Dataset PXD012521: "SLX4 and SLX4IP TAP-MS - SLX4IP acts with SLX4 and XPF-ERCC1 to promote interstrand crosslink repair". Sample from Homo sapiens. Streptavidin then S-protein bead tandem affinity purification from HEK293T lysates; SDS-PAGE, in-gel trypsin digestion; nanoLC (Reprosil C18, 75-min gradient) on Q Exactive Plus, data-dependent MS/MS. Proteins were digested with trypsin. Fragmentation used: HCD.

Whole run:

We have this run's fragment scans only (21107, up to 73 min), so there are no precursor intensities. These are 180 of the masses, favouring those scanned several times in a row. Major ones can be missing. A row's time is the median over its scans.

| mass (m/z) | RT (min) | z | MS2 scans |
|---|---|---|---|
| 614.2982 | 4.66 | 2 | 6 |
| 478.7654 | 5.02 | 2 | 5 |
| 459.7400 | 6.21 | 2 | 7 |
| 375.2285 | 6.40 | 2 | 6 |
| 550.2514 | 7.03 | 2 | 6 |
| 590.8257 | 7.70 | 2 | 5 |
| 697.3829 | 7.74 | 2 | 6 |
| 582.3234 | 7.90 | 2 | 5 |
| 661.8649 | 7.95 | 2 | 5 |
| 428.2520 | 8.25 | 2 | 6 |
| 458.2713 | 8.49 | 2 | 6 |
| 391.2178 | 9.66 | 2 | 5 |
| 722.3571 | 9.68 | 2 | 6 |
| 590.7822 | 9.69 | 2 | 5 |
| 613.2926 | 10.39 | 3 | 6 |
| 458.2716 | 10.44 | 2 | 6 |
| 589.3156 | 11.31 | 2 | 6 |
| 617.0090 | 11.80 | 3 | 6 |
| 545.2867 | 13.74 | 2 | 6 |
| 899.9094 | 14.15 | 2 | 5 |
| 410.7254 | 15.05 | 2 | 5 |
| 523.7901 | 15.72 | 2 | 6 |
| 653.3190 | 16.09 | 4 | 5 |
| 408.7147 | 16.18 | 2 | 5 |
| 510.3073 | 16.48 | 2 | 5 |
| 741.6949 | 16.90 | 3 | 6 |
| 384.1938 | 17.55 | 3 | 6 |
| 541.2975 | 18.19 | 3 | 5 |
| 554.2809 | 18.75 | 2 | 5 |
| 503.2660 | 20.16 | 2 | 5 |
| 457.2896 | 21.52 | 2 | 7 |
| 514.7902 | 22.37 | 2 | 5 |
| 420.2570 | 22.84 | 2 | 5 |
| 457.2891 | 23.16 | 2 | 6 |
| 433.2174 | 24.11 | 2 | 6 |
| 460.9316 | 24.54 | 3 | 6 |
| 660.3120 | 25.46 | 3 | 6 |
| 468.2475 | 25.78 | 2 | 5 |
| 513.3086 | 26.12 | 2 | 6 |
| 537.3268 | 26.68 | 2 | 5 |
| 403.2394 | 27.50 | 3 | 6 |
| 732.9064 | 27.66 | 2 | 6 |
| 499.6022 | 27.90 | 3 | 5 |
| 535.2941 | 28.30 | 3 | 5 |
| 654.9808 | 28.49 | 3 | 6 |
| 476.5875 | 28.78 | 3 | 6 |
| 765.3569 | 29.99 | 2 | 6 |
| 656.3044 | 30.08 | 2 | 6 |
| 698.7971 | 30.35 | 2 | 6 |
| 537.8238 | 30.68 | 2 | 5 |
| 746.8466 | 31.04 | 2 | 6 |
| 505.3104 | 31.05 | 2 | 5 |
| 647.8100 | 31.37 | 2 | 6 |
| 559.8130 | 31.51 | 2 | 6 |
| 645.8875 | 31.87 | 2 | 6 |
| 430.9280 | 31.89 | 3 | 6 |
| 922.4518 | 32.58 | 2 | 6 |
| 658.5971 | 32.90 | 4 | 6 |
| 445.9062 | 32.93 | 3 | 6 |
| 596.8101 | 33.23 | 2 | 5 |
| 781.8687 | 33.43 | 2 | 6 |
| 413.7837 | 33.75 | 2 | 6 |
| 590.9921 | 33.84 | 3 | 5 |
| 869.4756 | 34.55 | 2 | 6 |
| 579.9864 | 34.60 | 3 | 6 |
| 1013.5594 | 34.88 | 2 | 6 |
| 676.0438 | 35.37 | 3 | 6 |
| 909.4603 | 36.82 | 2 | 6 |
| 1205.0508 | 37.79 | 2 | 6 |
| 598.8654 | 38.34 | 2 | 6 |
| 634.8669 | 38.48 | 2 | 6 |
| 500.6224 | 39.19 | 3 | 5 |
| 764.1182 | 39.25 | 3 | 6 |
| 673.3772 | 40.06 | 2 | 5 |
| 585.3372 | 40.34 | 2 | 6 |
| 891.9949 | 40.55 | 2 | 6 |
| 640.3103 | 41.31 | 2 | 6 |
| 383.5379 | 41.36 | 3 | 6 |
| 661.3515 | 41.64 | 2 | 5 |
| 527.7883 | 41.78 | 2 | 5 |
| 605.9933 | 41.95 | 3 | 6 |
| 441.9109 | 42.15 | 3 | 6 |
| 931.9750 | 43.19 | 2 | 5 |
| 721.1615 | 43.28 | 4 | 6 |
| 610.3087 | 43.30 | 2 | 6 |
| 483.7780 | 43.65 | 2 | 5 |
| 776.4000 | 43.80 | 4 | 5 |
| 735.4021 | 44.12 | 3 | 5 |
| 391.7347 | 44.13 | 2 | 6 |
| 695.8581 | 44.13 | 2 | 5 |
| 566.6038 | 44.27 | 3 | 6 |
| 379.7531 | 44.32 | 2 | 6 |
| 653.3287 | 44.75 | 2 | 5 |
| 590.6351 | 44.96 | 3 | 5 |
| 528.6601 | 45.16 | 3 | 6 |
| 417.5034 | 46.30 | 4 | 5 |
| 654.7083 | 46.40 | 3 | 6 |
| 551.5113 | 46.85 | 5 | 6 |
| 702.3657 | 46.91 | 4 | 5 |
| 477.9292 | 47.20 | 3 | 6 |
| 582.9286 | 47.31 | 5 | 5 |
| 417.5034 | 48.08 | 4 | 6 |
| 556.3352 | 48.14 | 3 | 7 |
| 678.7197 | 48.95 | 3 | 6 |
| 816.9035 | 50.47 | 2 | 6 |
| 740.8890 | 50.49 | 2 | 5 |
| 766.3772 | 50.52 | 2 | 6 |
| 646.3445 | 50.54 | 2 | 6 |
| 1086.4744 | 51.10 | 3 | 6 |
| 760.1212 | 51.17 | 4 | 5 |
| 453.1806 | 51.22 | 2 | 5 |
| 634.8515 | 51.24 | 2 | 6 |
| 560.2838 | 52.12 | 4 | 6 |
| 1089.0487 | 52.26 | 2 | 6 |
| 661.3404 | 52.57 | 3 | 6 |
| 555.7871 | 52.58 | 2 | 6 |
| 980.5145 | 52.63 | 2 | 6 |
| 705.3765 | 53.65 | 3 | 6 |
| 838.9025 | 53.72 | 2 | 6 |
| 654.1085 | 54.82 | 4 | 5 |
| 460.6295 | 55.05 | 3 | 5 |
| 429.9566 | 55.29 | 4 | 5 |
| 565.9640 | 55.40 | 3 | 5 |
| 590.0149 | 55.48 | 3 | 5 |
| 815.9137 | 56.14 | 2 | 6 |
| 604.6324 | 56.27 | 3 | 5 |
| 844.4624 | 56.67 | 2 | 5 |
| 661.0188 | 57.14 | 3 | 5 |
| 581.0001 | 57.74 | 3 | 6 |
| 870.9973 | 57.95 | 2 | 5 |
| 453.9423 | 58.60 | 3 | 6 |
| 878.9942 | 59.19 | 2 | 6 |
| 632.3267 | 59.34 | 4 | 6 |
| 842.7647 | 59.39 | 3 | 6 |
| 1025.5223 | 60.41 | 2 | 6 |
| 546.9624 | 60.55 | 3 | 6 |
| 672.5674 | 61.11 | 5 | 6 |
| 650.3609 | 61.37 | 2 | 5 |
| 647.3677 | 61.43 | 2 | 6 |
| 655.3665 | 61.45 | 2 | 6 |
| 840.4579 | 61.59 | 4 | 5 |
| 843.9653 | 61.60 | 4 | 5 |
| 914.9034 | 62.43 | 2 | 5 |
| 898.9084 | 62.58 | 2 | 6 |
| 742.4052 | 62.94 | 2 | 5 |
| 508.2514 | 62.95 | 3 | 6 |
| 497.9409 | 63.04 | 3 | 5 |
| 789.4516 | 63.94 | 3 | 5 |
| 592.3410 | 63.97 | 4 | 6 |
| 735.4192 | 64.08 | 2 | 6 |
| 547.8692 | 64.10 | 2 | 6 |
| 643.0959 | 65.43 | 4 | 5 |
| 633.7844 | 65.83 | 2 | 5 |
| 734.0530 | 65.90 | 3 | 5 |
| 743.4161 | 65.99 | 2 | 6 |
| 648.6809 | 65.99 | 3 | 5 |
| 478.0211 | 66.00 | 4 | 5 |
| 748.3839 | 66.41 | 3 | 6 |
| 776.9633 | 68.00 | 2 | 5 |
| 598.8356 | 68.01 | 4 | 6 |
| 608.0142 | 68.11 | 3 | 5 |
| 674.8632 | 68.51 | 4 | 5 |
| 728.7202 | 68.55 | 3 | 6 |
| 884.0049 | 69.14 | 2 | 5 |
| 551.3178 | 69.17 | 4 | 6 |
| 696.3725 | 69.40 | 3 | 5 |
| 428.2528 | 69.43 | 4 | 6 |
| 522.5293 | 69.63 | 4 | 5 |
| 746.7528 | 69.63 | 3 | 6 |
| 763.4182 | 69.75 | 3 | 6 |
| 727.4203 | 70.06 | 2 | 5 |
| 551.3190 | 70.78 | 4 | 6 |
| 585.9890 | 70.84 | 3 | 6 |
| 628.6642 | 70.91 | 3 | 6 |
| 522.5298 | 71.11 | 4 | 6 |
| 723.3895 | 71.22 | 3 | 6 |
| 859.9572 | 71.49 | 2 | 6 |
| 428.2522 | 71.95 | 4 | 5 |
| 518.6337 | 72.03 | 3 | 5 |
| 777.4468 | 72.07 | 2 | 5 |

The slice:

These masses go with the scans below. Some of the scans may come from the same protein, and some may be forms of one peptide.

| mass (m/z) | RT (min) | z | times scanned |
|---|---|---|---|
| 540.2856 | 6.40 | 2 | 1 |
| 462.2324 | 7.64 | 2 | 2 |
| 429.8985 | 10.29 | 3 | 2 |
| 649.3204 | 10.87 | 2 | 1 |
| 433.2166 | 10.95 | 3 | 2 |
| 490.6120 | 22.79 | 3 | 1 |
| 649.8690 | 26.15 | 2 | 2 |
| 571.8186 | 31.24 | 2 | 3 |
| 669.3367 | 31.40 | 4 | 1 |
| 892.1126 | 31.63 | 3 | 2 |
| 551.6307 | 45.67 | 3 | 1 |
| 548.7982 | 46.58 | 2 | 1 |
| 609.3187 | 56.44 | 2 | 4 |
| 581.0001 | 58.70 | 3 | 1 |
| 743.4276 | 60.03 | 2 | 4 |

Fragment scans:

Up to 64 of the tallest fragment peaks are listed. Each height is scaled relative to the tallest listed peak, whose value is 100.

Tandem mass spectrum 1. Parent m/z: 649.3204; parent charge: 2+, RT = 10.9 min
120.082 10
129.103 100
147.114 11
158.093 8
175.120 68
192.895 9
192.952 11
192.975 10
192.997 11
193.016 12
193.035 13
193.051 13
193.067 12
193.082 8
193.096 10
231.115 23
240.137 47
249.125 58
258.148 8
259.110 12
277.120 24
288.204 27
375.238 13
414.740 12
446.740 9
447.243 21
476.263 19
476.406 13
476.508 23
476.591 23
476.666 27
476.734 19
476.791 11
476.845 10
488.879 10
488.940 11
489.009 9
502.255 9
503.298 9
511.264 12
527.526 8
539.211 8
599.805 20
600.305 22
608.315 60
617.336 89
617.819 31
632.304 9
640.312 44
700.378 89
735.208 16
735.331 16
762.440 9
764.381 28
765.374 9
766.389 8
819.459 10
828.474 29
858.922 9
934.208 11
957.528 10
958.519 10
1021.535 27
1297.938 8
ID: EFEKM(+15.99)NQSLR (confident)
Source protein: DNA mismatch repair protein Msh6 (MSH6, P52701)
Fragment assignments:
120.082 10 F immonium
129.103 100 n/a
147.114 11 n/a
158.093 8 y1-NH3
175.120 68 y1
192.895 9 n/a
192.952 11 n/a
192.975 10 n/a
192.997 11 n/a
193.016 12 n/a
193.035 13 n/a
193.051 13 n/a
193.067 12 n/a
193.082 8 n/a
193.096 10 n/a
231.115 23 n/a
240.137 47 n/a
249.125 58 a2
258.148 8 n/a
259.110 12 b2-H2O
277.120 24 b2
288.204 27 y2
375.238 13 y3
414.740 12 y7-CH4SO++
446.740 9 y7++
447.243 21 n/a
476.263 19 n/a
476.406 13 n/a
476.508 23 n/a
476.591 23 n/a
476.666 27 n/a
476.734 19 n/a
476.791 11 n/a
476.845 10 n/a
488.879 10 n/a
488.940 11 n/a
489.009 9 n/a
502.255 9 y8-H2O++
503.298 9 y4
511.264 12 y8++
527.526 8 n/a
539.211 8 n/a
599.805 20 n/a
600.305 22 n/a
608.315 60 n/a
617.336 89 y5
617.819 31 n/a
632.304 9 n/a
640.312 44 p-H2O++
700.378 89 y6-CH4SO
735.208 16 n/a
735.331 16 n/a
762.440 9 n/a
764.381 28 y6
765.374 9 n/a
766.389 8 n/a
819.459 10 n/a
828.474 29 y7-CH4SO
858.922 9 n/a
934.208 11 n/a
957.528 10 n/a
958.519 10 n/a
1021.535 27 n/a
1297.938 8 n/a

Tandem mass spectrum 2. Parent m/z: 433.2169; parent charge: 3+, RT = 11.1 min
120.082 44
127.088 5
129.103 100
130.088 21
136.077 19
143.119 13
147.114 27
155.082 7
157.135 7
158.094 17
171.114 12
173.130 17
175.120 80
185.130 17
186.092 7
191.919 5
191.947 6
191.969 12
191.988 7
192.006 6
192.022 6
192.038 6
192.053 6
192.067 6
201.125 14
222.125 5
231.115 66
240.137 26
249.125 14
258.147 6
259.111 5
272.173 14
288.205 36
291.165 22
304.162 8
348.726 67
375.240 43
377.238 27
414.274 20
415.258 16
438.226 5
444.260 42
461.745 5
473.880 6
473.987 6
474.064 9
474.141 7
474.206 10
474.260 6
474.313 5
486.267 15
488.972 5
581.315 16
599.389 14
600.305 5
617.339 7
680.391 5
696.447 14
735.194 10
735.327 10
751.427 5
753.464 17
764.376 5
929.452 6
Same neutral mass as scan 1, in a different charge state and at about the same time. Shared peaks include that scan's y1, y2, y3, y5 and y6.
ID: EFEKM(+15.99)NQSLR (confident)
Source protein: DNA mismatch repair protein Msh6 (MSH6, P52701)
Fragment assignments:
120.082 44 F immonium
127.088 5 n/a
129.103 100 n/a
130.088 21 n/a
136.077 19 n/a
143.119 13 n/a
147.114 27 n/a
155.082 7 n/a
157.135 7 n/a
158.094 17 y1-NH3
171.114 12 n/a
173.130 17 n/a
175.120 80 y1
185.130 17 n/a
186.092 7 n/a
191.919 5 n/a
191.947 6 n/a
191.969 12 n/a
191.988 7 n/a
192.006 6 n/a
192.022 6 n/a
192.038 6 n/a
192.053 6 n/a
192.067 6 n/a
201.125 14 n/a
222.125 5 n/a
231.115 66 n/a
240.137 26 n/a
249.125 14 a2
258.147 6 n/a
259.111 5 b2-H2O
272.173 14 n/a
288.205 36 y2
291.165 22 n/a
304.162 8 n/a
348.726 67 n/a
375.240 43 y3
377.238 27 n/a
414.274 20 n/a
415.258 16 n/a
438.226 5 y7-NH3++
444.260 42 n/a
461.745 5 n/a
473.880 6 n/a
473.987 6 n/a
474.064 9 n/a
474.141 7 n/a
474.206 10 n/a
474.260 6 n/a
474.313 5 n/a
486.267 15 y4-NH3
488.972 5 n/a
581.315 16 n/a
599.389 14 n/a
600.305 5 y5-NH3
617.339 7 y5
680.391 5 n/a
696.447 14 n/a
735.194 10 n/a
735.327 10 n/a
751.427 5 n/a
753.464 17 n/a
764.376 5 y6
929.452 6 n/a

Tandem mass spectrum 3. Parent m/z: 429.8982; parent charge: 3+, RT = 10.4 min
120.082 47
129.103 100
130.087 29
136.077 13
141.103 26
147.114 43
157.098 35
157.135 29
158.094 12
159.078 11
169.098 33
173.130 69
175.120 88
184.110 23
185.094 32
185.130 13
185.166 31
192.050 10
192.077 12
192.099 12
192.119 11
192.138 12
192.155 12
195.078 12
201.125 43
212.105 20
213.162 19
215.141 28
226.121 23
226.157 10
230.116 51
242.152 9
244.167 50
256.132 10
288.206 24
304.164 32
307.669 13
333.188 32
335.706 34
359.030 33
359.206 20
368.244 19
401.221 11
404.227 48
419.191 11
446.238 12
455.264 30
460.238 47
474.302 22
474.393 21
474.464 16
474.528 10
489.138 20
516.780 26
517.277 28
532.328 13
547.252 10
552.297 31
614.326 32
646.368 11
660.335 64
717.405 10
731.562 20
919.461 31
ID: SPALSDANKASAR (confident)
Source protein: DNA mismatch repair protein Msh6 (MSH6, P52701)
Fragment assignments:
120.082 47 n/a
129.103 100 n/a
130.087 29 n/a
136.077 13 n/a
141.103 26 n/a
147.114 43 n/a
157.098 35 a2
157.135 29 n/a
158.094 12 y1-NH3
159.078 11 n/a
169.098 33 n/a
173.130 69 n/a
175.120 88 y1
184.110 23 n/a
185.094 32 b2
185.130 13 n/a
185.166 31 n/a
192.050 10 n/a
192.077 12 n/a
192.099 12 n/a
192.119 11 n/a
192.138 12 n/a
192.155 12 n/a
195.078 12 n/a
201.125 43 n/a
212.105 20 internal-ASA-H2O
213.162 19 n/a
215.141 28 n/a
226.121 23 n/a
226.157 10 n/a
230.116 51 internal-ASA
242.152 9 n/a
244.167 50 n/a
256.132 10 b3
288.206 24 n/a
304.164 32 n/a
307.669 13 n/a
333.188 32 y3
335.706 34 n/a
359.030 33 n/a
359.206 20 y7++
368.244 19 n/a
401.221 11 n/a
404.227 48 y4
419.191 11 n/a
446.238 12 n/a
455.264 30 n/a
460.238 47 y9++
474.302 22 n/a
474.393 21 n/a
474.464 16 n/a
474.528 10 n/a
489.138 20 n/a
516.780 26 y10++
517.277 28 y10++ isotope
532.328 13 y5
547.252 10 n/a
552.297 31 y11++
614.326 32 n/a
646.368 11 y6
660.335 64 n/a
717.405 10 y7
731.562 20 n/a
919.461 31 y9

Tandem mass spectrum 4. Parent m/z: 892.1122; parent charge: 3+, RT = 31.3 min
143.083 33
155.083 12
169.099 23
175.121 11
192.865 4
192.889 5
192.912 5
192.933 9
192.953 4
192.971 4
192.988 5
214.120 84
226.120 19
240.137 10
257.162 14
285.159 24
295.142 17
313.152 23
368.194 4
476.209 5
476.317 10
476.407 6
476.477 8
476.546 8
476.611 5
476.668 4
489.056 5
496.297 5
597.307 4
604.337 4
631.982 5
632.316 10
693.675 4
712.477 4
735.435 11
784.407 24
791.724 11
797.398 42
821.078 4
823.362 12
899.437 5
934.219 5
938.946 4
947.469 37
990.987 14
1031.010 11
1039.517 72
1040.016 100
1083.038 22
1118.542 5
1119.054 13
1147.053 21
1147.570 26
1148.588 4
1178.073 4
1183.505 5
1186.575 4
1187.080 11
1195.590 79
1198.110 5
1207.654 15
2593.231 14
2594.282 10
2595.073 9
ID: AAAAPGASPSPGGDAAW(+31.99)SEAGPGPRPLAR (tentative)
Source protein: DNA mismatch repair protein Msh6 (MSH6, P52701), if the peptide is right
Fragment assignments:
143.083 33 b2
155.083 12 internal-PG
169.099 23 internal-AP
175.121 11 y1
192.865 4 n/a
192.889 5 n/a
192.912 5 n/a
192.933 9 n/a
192.953 4 n/a
192.971 4 n/a
192.988 5 n/a
214.120 84 b3
226.120 19 internal-APG
240.137 10 internal-AAP
257.162 14 a4
285.159 24 b4
295.142 17 n/a
313.152 23 internal-PGAS
368.194 4 n/a
476.209 5 n/a
476.317 10 n/a
476.407 6 n/a
476.477 8 n/a
476.546 8 n/a
476.611 5 n/a
476.668 4 n/a
489.056 5 n/a
496.297 5 y10++
597.307 4 b8
604.337 4 y12++
631.982 5 n/a
632.316 10 n/a
693.675 4 n/a
712.477 4 n/a
735.435 11 n/a
784.407 24 y15++
791.724 11 n/a
797.398 42 n/a
821.078 4 y26+++
823.362 12 n/a
899.437 5 n/a
934.219 5 n/a
938.946 4 y19-NH3++
947.469 37 y19++
990.987 14 y20++
1031.010 11 y21-NH3++
1039.517 72 y21++
1040.016 100 y21++ isotope
1083.038 22 y22++
1118.542 5 y23++
1119.054 13 n/a
1147.053 21 y24++
1147.570 26 n/a
1148.588 4 n/a
1178.073 4 n/a
1183.505 5 n/a
1186.575 4 y25-H2O++
1187.080 11 y25-NH3++
1195.590 79 y25++
1198.110 5 n/a
1207.654 15 y12
2593.231 14 n/a
2594.282 10 n/a
2595.073 9 n/a

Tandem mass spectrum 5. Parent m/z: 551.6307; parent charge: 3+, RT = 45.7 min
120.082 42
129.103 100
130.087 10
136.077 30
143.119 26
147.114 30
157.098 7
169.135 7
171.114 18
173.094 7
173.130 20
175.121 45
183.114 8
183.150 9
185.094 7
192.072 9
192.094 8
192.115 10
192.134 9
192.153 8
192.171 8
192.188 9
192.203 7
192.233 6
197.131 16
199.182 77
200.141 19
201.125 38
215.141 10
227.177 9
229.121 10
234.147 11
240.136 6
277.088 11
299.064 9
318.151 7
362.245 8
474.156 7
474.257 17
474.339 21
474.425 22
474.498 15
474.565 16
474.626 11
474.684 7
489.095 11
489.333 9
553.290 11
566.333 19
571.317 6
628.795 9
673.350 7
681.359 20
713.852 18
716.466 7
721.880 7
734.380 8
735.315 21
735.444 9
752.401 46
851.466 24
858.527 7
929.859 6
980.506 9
ID: IIGIM(+15.99)EEVADGFKSK (confident)
Source protein: DNA mismatch repair protein Msh6 (MSH6, P52701)
Fragment assignments:
120.082 42 F immonium
129.103 100 y1-H2O
130.087 10 y1-NH3
136.077 30 n/a
143.119 26 n/a
147.114 30 y1
157.098 7 n/a
169.135 7 n/a
171.114 18 n/a
173.094 7 n/a
173.130 20 n/a
175.121 45 n/a
183.114 8 n/a
183.150 9 n/a
185.094 7 n/a
192.072 9 n/a
192.094 8 n/a
192.115 10 n/a
192.134 9 n/a
192.153 8 n/a
192.171 8 n/a
192.188 9 n/a
192.203 7 n/a
192.233 6 n/a
197.131 16 n/a
199.182 77 a2
200.141 19 n/a
201.125 38 n/a
215.141 10 n/a
227.177 9 b2
229.121 10 n/a
234.147 11 y2
240.136 6 n/a
277.088 11 n/a
299.064 9 n/a
318.151 7 internal-GIM(+15.99)
362.245 8 y3
474.156 7 n/a
474.257 17 n/a
474.339 21 n/a
474.425 22 n/a
474.498 15 n/a
474.565 16 n/a
474.626 11 n/a
474.684 7 n/a
489.095 11 n/a
489.333 9 n/a
553.290 11 n/a
566.333 19 y5
571.317 6 n/a
628.795 9 y11++
673.350 7 b6
681.359 20 y6
713.852 18 y13++
716.466 7 n/a
721.880 7 n/a
734.380 8 y7-H2O
735.315 21 n/a
735.444 9 n/a
752.401 46 y7
851.466 24 y8
858.527 7 n/a
929.859 6 n/a
980.506 9 y9

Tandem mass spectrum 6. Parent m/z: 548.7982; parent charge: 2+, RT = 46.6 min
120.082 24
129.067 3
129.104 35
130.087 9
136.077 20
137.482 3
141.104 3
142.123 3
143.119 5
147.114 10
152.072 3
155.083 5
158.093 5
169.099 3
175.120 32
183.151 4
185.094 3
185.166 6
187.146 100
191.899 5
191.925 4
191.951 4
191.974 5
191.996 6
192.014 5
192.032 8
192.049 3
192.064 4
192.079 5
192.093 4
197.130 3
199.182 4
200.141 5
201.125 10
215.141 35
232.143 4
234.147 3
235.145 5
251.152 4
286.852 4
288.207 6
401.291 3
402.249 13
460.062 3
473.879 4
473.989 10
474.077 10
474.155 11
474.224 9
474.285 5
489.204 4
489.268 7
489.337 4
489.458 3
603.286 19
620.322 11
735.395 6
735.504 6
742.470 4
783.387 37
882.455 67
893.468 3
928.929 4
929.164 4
ID: TIVYW(+31.99)GIGR (fairly confident)
Source protein: DNA mismatch repair protein Msh6 (MSH6, P52701)
Fragment assignments:
120.082 24 n/a
129.067 3 n/a
129.104 35 n/a
130.087 9 n/a
136.077 20 Y immonium
137.482 3 n/a
141.104 3 n/a
142.123 3 n/a
143.119 5 n/a
147.114 10 n/a
152.072 3 n/a
155.083 5 n/a
158.093 5 y1-NH3
169.099 3 n/a
175.120 32 y1
183.151 4 n/a
185.094 3 n/a
185.166 6 n/a
187.146 100 a2
191.899 5 n/a
191.925 4 n/a
191.951 4 n/a
191.974 5 n/a
191.996 6 n/a
192.014 5 n/a
192.032 8 n/a
192.049 3 n/a
192.064 4 n/a
192.079 5 n/a
192.093 4 n/a
197.130 3 b2-H2O
199.182 4 n/a
200.141 5 n/a
201.125 10 n/a
215.141 35 b2
232.143 4 y2
234.147 3 n/a
235.145 5 n/a
251.152 4 n/a
286.852 4 n/a
288.207 6 n/a
401.291 3 n/a
402.249 13 y4
460.062 3 n/a
473.879 4 n/a
473.989 10 n/a
474.077 10 n/a
474.155 11 n/a
474.224 9 n/a
474.285 5 n/a
489.204 4 n/a
489.268 7 n/a
489.337 4 n/a
489.458 3 n/a
603.286 19 n/a
620.322 11 y5
735.395 6 n/a
735.504 6 n/a
742.470 4 n/a
783.387 37 y6
882.455 67 y7
893.468 3 n/a
928.929 4 n/a
929.164 4 n/a

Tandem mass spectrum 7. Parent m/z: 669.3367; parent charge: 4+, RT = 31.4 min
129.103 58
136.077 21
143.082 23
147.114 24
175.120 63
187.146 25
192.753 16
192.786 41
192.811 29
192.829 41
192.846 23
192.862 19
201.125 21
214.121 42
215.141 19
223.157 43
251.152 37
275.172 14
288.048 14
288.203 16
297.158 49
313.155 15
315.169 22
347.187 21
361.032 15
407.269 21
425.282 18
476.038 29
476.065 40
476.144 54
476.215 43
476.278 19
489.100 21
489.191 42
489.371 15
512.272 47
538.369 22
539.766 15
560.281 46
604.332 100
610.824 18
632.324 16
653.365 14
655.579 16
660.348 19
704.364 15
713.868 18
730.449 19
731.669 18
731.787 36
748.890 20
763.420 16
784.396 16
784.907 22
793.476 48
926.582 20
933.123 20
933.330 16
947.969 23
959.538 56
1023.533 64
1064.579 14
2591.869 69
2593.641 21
ID: AAAAPGASPSPGGDAAW(+31.99)SEAGPGPRPLAR (tentative)
Source protein: DNA mismatch repair protein Msh6 (MSH6, P52701), if the peptide is right
Fragment assignments:
129.103 58 n/a
136.077 21 n/a
143.082 23 b2
147.114 24 n/a
175.120 63 y1
187.146 25 n/a
192.753 16 n/a
192.786 41 n/a
192.811 29 n/a
192.829 41 n/a
192.846 23 n/a
192.862 19 n/a
201.125 21 n/a
214.121 42 b3
215.141 19 n/a
223.157 43 n/a
251.152 37 n/a
275.172 14 n/a
288.048 14 n/a
288.203 16 n/a
297.158 49 n/a
313.155 15 n/a
315.169 22 n/a
347.187 21 n/a
361.032 15 n/a
407.269 21 n/a
425.282 18 n/a
476.038 29 n/a
476.065 40 n/a
476.144 54 n/a
476.215 43 n/a
476.278 19 n/a
489.100 21 n/a
489.191 42 n/a
489.371 15 n/a
512.272 47 n/a
538.369 22 n/a
539.766 15 n/a
560.281 46 n/a
604.332 100 y12++
610.824 18 n/a
632.324 16 n/a
653.365 14 n/a
655.579 16 n/a
660.348 19 n/a
704.364 15 y13-H2O++
713.868 18 n/a
730.449 19 n/a
731.669 18 n/a
731.787 36 n/a
748.890 20 y14++
763.420 16 n/a
784.396 16 y15++
784.907 22 n/a
793.476 48 n/a
926.582 20 n/a
933.123 20 n/a
933.330 16 n/a
947.969 23 n/a
959.538 56 n/a
1023.533 64 n/a
1064.579 14 n/a
2591.869 69 n/a
2593.641 21 n/a

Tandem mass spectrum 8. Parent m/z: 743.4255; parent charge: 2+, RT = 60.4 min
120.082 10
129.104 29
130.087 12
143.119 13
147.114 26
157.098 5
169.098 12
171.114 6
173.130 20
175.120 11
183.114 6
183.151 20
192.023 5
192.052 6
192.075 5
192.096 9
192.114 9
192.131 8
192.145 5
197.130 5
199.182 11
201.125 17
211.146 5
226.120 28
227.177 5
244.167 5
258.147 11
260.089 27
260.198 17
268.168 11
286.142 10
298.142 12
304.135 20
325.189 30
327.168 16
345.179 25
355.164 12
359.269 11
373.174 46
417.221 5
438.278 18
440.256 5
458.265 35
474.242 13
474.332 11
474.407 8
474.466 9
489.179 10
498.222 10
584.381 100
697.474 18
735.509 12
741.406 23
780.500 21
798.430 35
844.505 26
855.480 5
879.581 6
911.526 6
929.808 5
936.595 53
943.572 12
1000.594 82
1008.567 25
ID: LSDGIGVM(+15.99)LPQVLK (confident)
Source protein: DNA mismatch repair protein Msh6 (MSH6, P52701)
Fragment assignments:
120.082 10 n/a
129.104 29 y1-H2O
130.087 12 y1-NH3
143.119 13 n/a
147.114 26 y1
157.098 5 n/a
169.098 12 n/a
171.114 6 n/a
173.130 20 a2
175.120 11 n/a
183.114 6 b2-H2O
183.151 20 n/a
192.023 5 n/a
192.052 6 n/a
192.075 5 n/a
192.096 9 n/a
192.114 9 n/a
192.131 8 n/a
192.145 5 n/a
197.130 5 n/a
199.182 11 n/a
201.125 17 b2
211.146 5 n/a
226.120 28 n/a
227.177 5 n/a
244.167 5 n/a
258.147 11 n/a
260.089 27 internal-SDG
260.198 17 y2
268.168 11 n/a
286.142 10 internal-DGI
298.142 12 b3-H2O
304.135 20 internal-GVM(+15.99)
325.189 30 internal-PQV
327.168 16 n/a
345.179 25 a4
355.164 12 b4-H2O
359.269 11 y3
373.174 46 b4
417.221 5 internal-IGVM(+15.99)
438.278 18 internal-LPQV
440.256 5 n/a
458.265 35 n/a
474.242 13 n/a
474.332 11 n/a
474.407 8 n/a
474.466 9 n/a
489.179 10 n/a
498.222 10 n/a
584.381 100 y5
697.474 18 n/a
735.509 12 n/a
741.406 23 n/a
780.500 21 y7-CH4SO
798.430 35 n/a
844.505 26 y7
855.480 5 n/a
879.581 6 n/a
911.526 6 n/a
929.808 5 n/a
936.595 53 y9-CH4SO
943.572 12 y8
1000.594 82 y9
1008.567 25 n/a

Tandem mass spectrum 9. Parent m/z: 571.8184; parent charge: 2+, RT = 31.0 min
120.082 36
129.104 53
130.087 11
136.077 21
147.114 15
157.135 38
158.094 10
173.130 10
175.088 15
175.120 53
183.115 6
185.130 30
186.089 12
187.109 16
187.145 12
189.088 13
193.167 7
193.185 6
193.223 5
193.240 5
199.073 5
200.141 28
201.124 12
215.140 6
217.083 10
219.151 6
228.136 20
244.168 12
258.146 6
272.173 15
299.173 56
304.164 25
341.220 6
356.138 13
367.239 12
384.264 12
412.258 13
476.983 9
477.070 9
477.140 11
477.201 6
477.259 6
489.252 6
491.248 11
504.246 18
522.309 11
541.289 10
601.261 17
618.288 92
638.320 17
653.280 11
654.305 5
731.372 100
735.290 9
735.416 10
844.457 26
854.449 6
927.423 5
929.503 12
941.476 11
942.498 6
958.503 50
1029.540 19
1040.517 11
ID: LANLINAEER (confident)
Source protein: DNA mismatch repair protein Msh6 (MSH6, P52701)
Fragment assignments:
120.082 36 n/a
129.104 53 n/a
130.087 11 n/a
136.077 21 n/a
147.114 15 n/a
157.135 38 a2
158.094 10 y1-NH3
173.130 10 n/a
175.088 15 n/a
175.120 53 y1
183.115 6 n/a
185.130 30 b2
186.089 12 internal-AN
187.109 16 n/a
187.145 12 n/a
189.088 13 n/a
193.167 7 n/a
193.185 6 n/a
193.223 5 n/a
193.240 5 n/a
199.073 5 n/a
200.141 28 internal-NL-CO
201.124 12 n/a
215.140 6 n/a
217.083 10 n/a
219.151 6 n/a
228.136 20 internal-NL
244.168 12 n/a
258.146 6 n/a
272.173 15 n/a
299.173 56 b3
304.164 25 y2
341.220 6 internal-NLI
356.138 13 n/a
367.239 12 n/a
384.264 12 a4
412.258 13 b4
476.983 9 n/a
477.070 9 n/a
477.140 11 n/a
477.201 6 n/a
477.259 6 n/a
489.252 6 n/a
491.248 11 n/a
504.246 18 y4
522.309 11 n/a
541.289 10 n/a
601.261 17 y5-NH3
618.288 92 y5
638.320 17 n/a
653.280 11 n/a
654.305 5 n/a
731.372 100 y6
735.290 9 n/a
735.416 10 n/a
844.457 26 y7
854.449 6 n/a
927.423 5 n/a
929.503 12 n/a
941.476 11 y8-NH3
942.498 6 n/a
958.503 50 y8
1029.540 19 y9
1040.517 11 n/a

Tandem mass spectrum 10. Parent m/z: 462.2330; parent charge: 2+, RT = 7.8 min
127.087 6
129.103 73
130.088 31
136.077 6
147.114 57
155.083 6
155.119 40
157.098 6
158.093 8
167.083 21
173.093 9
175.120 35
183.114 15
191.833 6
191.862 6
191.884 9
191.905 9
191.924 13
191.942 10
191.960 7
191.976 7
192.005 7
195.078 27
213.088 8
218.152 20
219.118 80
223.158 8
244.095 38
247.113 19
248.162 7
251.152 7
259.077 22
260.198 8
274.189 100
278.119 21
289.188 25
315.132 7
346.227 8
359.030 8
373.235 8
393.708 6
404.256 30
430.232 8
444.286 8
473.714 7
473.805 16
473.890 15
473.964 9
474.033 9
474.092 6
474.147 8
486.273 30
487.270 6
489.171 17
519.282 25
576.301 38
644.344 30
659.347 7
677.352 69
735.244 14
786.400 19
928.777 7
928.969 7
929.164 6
ID: M(+15.99)VTGN(+0.98)GSLK (confident)
Source protein: DNA mismatch repair protein Msh6 (MSH6, P52701)
Fragment assignments:
127.087 6 n/a
129.103 73 y1-H2O
130.088 31 y1-NH3
136.077 6 n/a
147.114 57 y1
155.083 6 n/a
155.119 40 n/a
157.098 6 n/a
158.093 8 n/a
167.083 21 n/a
173.093 9 n/a
175.120 35 n/a
183.114 15 b2-CH4SO
191.833 6 n/a
191.862 6 n/a
191.884 9 n/a
191.905 9 n/a
191.924 13 n/a
191.942 10 n/a
191.960 7 n/a
191.976 7 n/a
192.005 7 n/a
195.078 27 n/a
213.088 8 n/a
218.152 20 n/a
219.118 80 a2
223.158 8 n/a
244.095 38 n/a
247.113 19 b2
248.162 7 n/a
251.152 7 n/a
259.077 22 n/a
260.198 8 y2
274.189 100 n/a
278.119 21 n/a
289.188 25 n/a
315.132 7 n/a
346.227 8 n/a
359.030 8 n/a
373.235 8 n/a
393.708 6 n/a
404.256 30 y4
430.232 8 p-CH4SO++
444.286 8 n/a
473.714 7 n/a
473.805 16 n/a
473.890 15 n/a
473.964 9 n/a
474.033 9 n/a
474.092 6 n/a
474.147 8 n/a
486.273 30 n/a
487.270 6 n/a
489.171 17 n/a
519.282 25 y5
576.301 38 y6
644.344 30 n/a
659.347 7 y7-H2O
677.352 69 y7
735.244 14 n/a
786.400 19 n/a
928.777 7 n/a
928.969 7 n/a
929.164 6 n/a

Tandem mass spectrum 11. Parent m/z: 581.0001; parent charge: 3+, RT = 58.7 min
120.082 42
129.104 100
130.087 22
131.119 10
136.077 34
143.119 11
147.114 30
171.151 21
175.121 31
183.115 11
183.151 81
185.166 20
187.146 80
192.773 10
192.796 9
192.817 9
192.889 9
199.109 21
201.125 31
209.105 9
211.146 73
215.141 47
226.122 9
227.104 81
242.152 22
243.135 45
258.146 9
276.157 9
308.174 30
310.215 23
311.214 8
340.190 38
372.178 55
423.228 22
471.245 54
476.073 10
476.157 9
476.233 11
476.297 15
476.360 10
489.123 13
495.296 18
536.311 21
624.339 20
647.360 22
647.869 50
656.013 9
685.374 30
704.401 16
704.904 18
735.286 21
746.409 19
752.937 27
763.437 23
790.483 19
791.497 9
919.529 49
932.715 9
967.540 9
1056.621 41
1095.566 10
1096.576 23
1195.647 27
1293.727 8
ID: TLVAHYPPVQVLFEK (confident)
Source protein: DNA mismatch repair protein Msh6 (MSH6, P52701)
Fragment assignments:
120.082 42 F immonium
129.104 100 y1-H2O
130.087 22 y1-NH3
131.119 10 n/a
136.077 34 Y immonium
143.119 11 n/a
147.114 30 y1
171.151 21 n/a
175.121 31 n/a
183.115 11 n/a
183.151 81 n/a
185.166 20 n/a
187.146 80 a2
192.773 10 n/a
192.796 9 n/a
192.817 9 n/a
192.889 9 n/a
199.109 21 n/a
201.125 31 n/a
209.105 9 n/a
211.146 73 n/a
215.141 47 b2
226.122 9 n/a
227.104 81 n/a
242.152 22 n/a
243.135 45 n/a
258.146 9 y2-H2O
276.157 9 y2
308.174 30 internal-VAH
310.215 23 n/a
311.214 8 n/a
340.190 38 n/a
372.178 55 n/a
423.228 22 y3
471.245 54 n/a
476.073 10 n/a
476.157 9 n/a
476.233 11 n/a
476.297 15 n/a
476.360 10 n/a
489.123 13 n/a
495.296 18 n/a
536.311 21 y4
624.339 20 n/a
647.360 22 n/a
647.869 50 n/a
656.013 9 n/a
685.374 30 b6
704.401 16 n/a
704.904 18 n/a
735.286 21 n/a
746.409 19 y6-NH3
752.937 27 n/a
763.437 23 y6
790.483 19 n/a
791.497 9 n/a
919.529 49 n/a
932.715 9 n/a
967.540 9 n/a
1056.621 41 y9
1095.566 10 n/a
1096.576 23 n/a
1195.647 27 n/a
1293.727 8 n/a

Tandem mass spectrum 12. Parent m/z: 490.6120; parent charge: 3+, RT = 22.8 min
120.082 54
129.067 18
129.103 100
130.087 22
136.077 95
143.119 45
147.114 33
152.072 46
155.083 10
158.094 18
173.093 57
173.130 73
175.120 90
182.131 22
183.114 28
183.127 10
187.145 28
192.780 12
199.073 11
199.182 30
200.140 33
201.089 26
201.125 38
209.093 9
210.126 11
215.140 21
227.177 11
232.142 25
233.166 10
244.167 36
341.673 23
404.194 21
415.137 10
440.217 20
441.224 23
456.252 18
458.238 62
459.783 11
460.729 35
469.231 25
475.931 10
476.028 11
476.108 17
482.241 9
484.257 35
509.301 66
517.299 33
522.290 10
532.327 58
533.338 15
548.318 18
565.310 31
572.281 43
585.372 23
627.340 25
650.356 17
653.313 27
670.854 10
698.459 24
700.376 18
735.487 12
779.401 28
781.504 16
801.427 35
ID: QVISLQTKNPEGR (confident)
Source protein: DNA mismatch repair protein Msh6 (MSH6, P52701)
Fragment assignments:
120.082 54 n/a
129.067 18 n/a
129.103 100 n/a
130.087 22 n/a
136.077 95 n/a
143.119 45 n/a
147.114 33 n/a
152.072 46 n/a
155.083 10 n/a
158.094 18 y1-NH3
173.093 57 n/a
173.130 73 n/a
175.120 90 y1
182.131 22 n/a
183.114 28 n/a
183.127 10 n/a
187.145 28 n/a
192.780 12 n/a
199.073 11 n/a
199.182 30 n/a
200.140 33 a2
201.089 26 n/a
201.125 38 n/a
209.093 9 n/a
210.126 11 b2-H2O
215.140 21 n/a
227.177 11 n/a
232.142 25 y2
233.166 10 n/a
244.167 36 n/a
341.673 23 n/a
404.194 21 n/a
415.137 10 n/a
440.217 20 n/a
441.224 23 n/a
456.252 18 n/a
458.238 62 y4
459.783 11 n/a
460.729 35 n/a
469.231 25 n/a
475.931 10 n/a
476.028 11 n/a
476.108 17 n/a
482.241 9 n/a
484.257 35 n/a
509.301 66 n/a
517.299 33 n/a
522.290 10 n/a
532.327 58 n/a
533.338 15 n/a
548.318 18 n/a
565.310 31 y10++
572.281 43 y5
585.372 23 n/a
627.340 25 n/a
650.356 17 n/a
653.313 27 n/a
670.854 10 n/a
698.459 24 n/a
700.376 18 y6
735.487 12 n/a
779.401 28 n/a
781.504 16 n/a
801.427 35 y7

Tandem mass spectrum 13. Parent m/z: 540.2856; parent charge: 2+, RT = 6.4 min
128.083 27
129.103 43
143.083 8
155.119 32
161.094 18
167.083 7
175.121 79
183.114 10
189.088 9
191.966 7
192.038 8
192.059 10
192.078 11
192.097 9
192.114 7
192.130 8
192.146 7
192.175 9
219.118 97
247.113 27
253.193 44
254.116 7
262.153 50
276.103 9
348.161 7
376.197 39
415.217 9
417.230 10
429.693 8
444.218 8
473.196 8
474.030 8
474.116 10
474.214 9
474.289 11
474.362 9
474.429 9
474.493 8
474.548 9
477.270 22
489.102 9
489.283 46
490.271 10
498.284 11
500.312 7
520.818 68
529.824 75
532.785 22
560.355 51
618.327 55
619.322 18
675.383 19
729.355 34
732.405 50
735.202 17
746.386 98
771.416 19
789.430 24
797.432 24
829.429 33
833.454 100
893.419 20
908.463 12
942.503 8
Relative to scan 10, this peptide measures about 156.11 Da heavier. Recurring here: scan 10's b2. Moved by the same mass: scan 10's y4 to 560.355 (y5 here), y5 to 675.383 (y6 here), y6 to 732.405 (y7 here), y7 to 833.454 (y8 here).
ID: M(+15.99)VTGN(+0.98)GSLKR (confident)
Source protein: DNA mismatch repair protein Msh6 (MSH6, P52701)
Fragment assignments:
128.083 27 n/a
129.103 43 n/a
143.083 8 n/a
155.119 32 n/a
161.094 18 n/a
167.083 7 n/a
175.121 79 y1
183.114 10 b2-CH4SO
189.088 9 n/a
191.966 7 n/a
192.038 8 n/a
192.059 10 n/a
192.078 11 n/a
192.097 9 n/a
192.114 7 n/a
192.130 8 n/a
192.146 7 n/a
192.175 9 n/a
219.118 97 a2
247.113 27 b2
253.193 44 n/a
254.116 7 n/a
262.153 50 n/a
276.103 9 n/a
348.161 7 b3
376.197 39 n/a
415.217 9 n/a
417.230 10 y8++
429.693 8 n/a
444.218 8 b9-H2O++
473.196 8 n/a
474.030 8 n/a
474.116 10 n/a
474.214 9 n/a
474.289 11 n/a
474.362 9 n/a
474.429 9 n/a
474.493 8 n/a
474.548 9 n/a
477.270 22 n/a
489.102 9 n/a
489.283 46 n/a
490.271 10 n/a
498.284 11 n/a
500.312 7 n/a
520.818 68 n/a
529.824 75 n/a
532.785 22 n/a
560.355 51 y5
618.327 55 n/a
619.322 18 n/a
675.383 19 y6
729.355 34 n/a
732.405 50 y7
735.202 17 n/a
746.386 98 n/a
771.416 19 n/a
789.430 24 n/a
797.432 24 n/a
829.429 33 n/a
833.454 100 y8
893.419 20 n/a
908.463 12 n/a
942.503 8 n/a

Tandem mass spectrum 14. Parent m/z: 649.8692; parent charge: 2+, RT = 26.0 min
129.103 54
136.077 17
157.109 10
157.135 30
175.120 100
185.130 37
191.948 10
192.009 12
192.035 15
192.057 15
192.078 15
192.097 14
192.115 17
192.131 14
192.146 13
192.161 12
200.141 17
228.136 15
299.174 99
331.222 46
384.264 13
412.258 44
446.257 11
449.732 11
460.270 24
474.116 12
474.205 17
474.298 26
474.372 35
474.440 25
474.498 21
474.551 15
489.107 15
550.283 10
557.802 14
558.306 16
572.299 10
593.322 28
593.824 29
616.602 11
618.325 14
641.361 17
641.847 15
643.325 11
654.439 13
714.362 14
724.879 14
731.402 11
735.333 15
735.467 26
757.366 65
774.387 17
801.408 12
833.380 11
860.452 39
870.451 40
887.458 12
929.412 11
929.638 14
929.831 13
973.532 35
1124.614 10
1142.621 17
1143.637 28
Relative to scan 9, the neutral mass is about 156.10 Da heavier. Shared peaks include that scan's b2, b3, b4 and y1. Shifted by that mass: scan 9's y2 to 460.270 (y3 here), y5 to 774.387 (y6 here).
ID: LANLINAEERR (confident)
Source protein: DNA mismatch repair protein Msh6 (MSH6, P52701)
Fragment assignments:
129.103 54 n/a
136.077 17 n/a
157.109 10 y1-H2O
157.135 30 a2
175.120 100 y1
185.130 37 b2
191.948 10 n/a
192.009 12 n/a
192.035 15 n/a
192.057 15 n/a
192.078 15 n/a
192.097 14 n/a
192.115 17 n/a
192.131 14 n/a
192.146 13 n/a
192.161 12 n/a
200.141 17 internal-NL-CO
228.136 15 internal-NL
299.174 99 b3
331.222 46 y2
384.264 13 a4
412.258 44 b4
446.257 11 n/a
449.732 11 n/a
460.270 24 y3
474.116 12 n/a
474.205 17 n/a
474.298 26 n/a
474.372 35 n/a
474.440 25 n/a
474.498 21 n/a
474.551 15 n/a
489.107 15 n/a
550.283 10 n/a
557.802 14 y9++
558.306 16 y9++ isotope
572.299 10 n/a
593.322 28 y10++
593.824 29 y10++ isotope
616.602 11 n/a
618.325 14 n/a
641.361 17 n/a
641.847 15 n/a
643.325 11 y5-NH3
654.439 13 n/a
714.362 14 n/a
724.879 14 n/a
731.402 11 n/a
735.333 15 n/a
735.467 26 n/a
757.366 65 y6-NH3
774.387 17 y6
801.408 12 n/a
833.380 11 n/a
860.452 39 n/a
870.451 40 y7-NH3
887.458 12 n/a
929.412 11 n/a
929.638 14 n/a
929.831 13 n/a
973.532 35 n/a
1124.614 10 b10
1142.621 17 n/a
1143.637 28 n/a

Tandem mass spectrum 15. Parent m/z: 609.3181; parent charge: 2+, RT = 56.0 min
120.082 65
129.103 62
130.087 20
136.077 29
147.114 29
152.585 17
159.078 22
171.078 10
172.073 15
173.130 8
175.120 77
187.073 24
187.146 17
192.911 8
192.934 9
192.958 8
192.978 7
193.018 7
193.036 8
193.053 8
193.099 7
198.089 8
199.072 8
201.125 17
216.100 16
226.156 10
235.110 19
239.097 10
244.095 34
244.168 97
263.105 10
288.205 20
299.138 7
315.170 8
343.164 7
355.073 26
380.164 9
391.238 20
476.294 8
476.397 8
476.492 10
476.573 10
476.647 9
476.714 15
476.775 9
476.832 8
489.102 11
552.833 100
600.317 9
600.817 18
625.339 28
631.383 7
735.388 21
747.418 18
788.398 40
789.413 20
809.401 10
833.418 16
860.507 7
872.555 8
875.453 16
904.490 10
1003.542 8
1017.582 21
ID: QSTLYSFFPK (confident)
Source protein: DNA mismatch repair protein Msh6 (MSH6, P52701)
Fragment assignments:
120.082 65 F immonium
129.103 62 y1-H2O
130.087 20 y1-NH3
136.077 29 Y immonium
147.114 29 y1
152.585 17 n/a
159.078 22 n/a
171.078 10 n/a
172.073 15 n/a
173.130 8 n/a
175.120 77 n/a
187.073 24 n/a
187.146 17 n/a
192.911 8 n/a
192.934 9 n/a
192.958 8 n/a
192.978 7 n/a
193.018 7 n/a
193.036 8 n/a
193.053 8 n/a
193.099 7 n/a
198.089 8 b2-H2O
199.072 8 b2-NH3
201.125 17 n/a
216.100 16 b2
226.156 10 y2-H2O
235.110 19 n/a
239.097 10 n/a
244.095 34 n/a
244.168 97 y2
263.105 10 n/a
288.205 20 n/a
299.138 7 b3-H2O
315.170 8 n/a
343.164 7 n/a
355.073 26 n/a
380.164 9 n/a
391.238 20 y3
476.294 8 n/a
476.397 8 n/a
476.492 10 n/a
476.573 10 n/a
476.647 9 n/a
476.714 15 n/a
476.775 9 n/a
476.832 8 n/a
489.102 11 n/a
552.833 100 n/a
600.317 9 p-H2O++
600.817 18 n/a
625.339 28 y5
631.383 7 n/a
735.388 21 n/a
747.418 18 n/a
788.398 40 y6
789.413 20 n/a
809.401 10 n/a
833.418 16 n/a
860.507 7 n/a
872.555 8 n/a
875.453 16 n/a
904.490 10 n/a
1003.542 8 n/a
1017.582 21 n/a

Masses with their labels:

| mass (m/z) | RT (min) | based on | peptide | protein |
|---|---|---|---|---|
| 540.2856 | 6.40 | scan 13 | M(+15.99)VTGN(+0.98)GSLKR | MSH6 |
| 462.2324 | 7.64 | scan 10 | M(+15.99)VTGN(+0.98)GSLK | MSH6 |
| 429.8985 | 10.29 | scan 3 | SPALSDANKASAR | MSH6 |
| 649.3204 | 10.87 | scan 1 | EFEKM(+15.99)NQSLR | MSH6 |
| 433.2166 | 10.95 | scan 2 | EFEKM(+15.99)NQSLR | MSH6 |
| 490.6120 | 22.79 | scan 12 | QVISLQTKNPEGR | MSH6 |
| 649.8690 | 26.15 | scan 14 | LANLINAEERR | MSH6 |
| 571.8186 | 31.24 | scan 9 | LANLINAEER | MSH6 |
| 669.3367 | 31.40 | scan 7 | AAAAPGASPSPGGDAAW(+31.99)SEAGPGPRPLAR (only a guess) | MSH6, if the peptide is right |
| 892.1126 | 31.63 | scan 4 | AAAAPGASPSPGGDAAW(+31.99)SEAGPGPRPLAR (only a guess) | MSH6, if the peptide is right |
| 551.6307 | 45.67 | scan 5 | IIGIM(+15.99)EEVADGFKSK | MSH6 |
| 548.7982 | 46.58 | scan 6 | TIVYW(+31.99)GIGR | MSH6 |
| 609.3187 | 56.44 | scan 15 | QSTLYSFFPK | MSH6 |
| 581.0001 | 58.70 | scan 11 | TLVAHYPPVQVLFEK | MSH6 |
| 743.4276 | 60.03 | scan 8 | LSDGIGVM(+15.99)LPQVLK | MSH6 |

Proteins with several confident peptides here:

- Scans 1, 2, 3, 5, 6, 8, 9, 10, 11, 12, 13, 14 and 15: 12 peptides of DNA mismatch repair protein Msh6 (MSH6, P52701). These scans cover residues 4-26, 303-312, 584-598, 647-660, 871-885, 889-901, 966-974, 1015-1025 and 1322-1331 of its 1360 residues. Scans 4 and 7 may belong here too.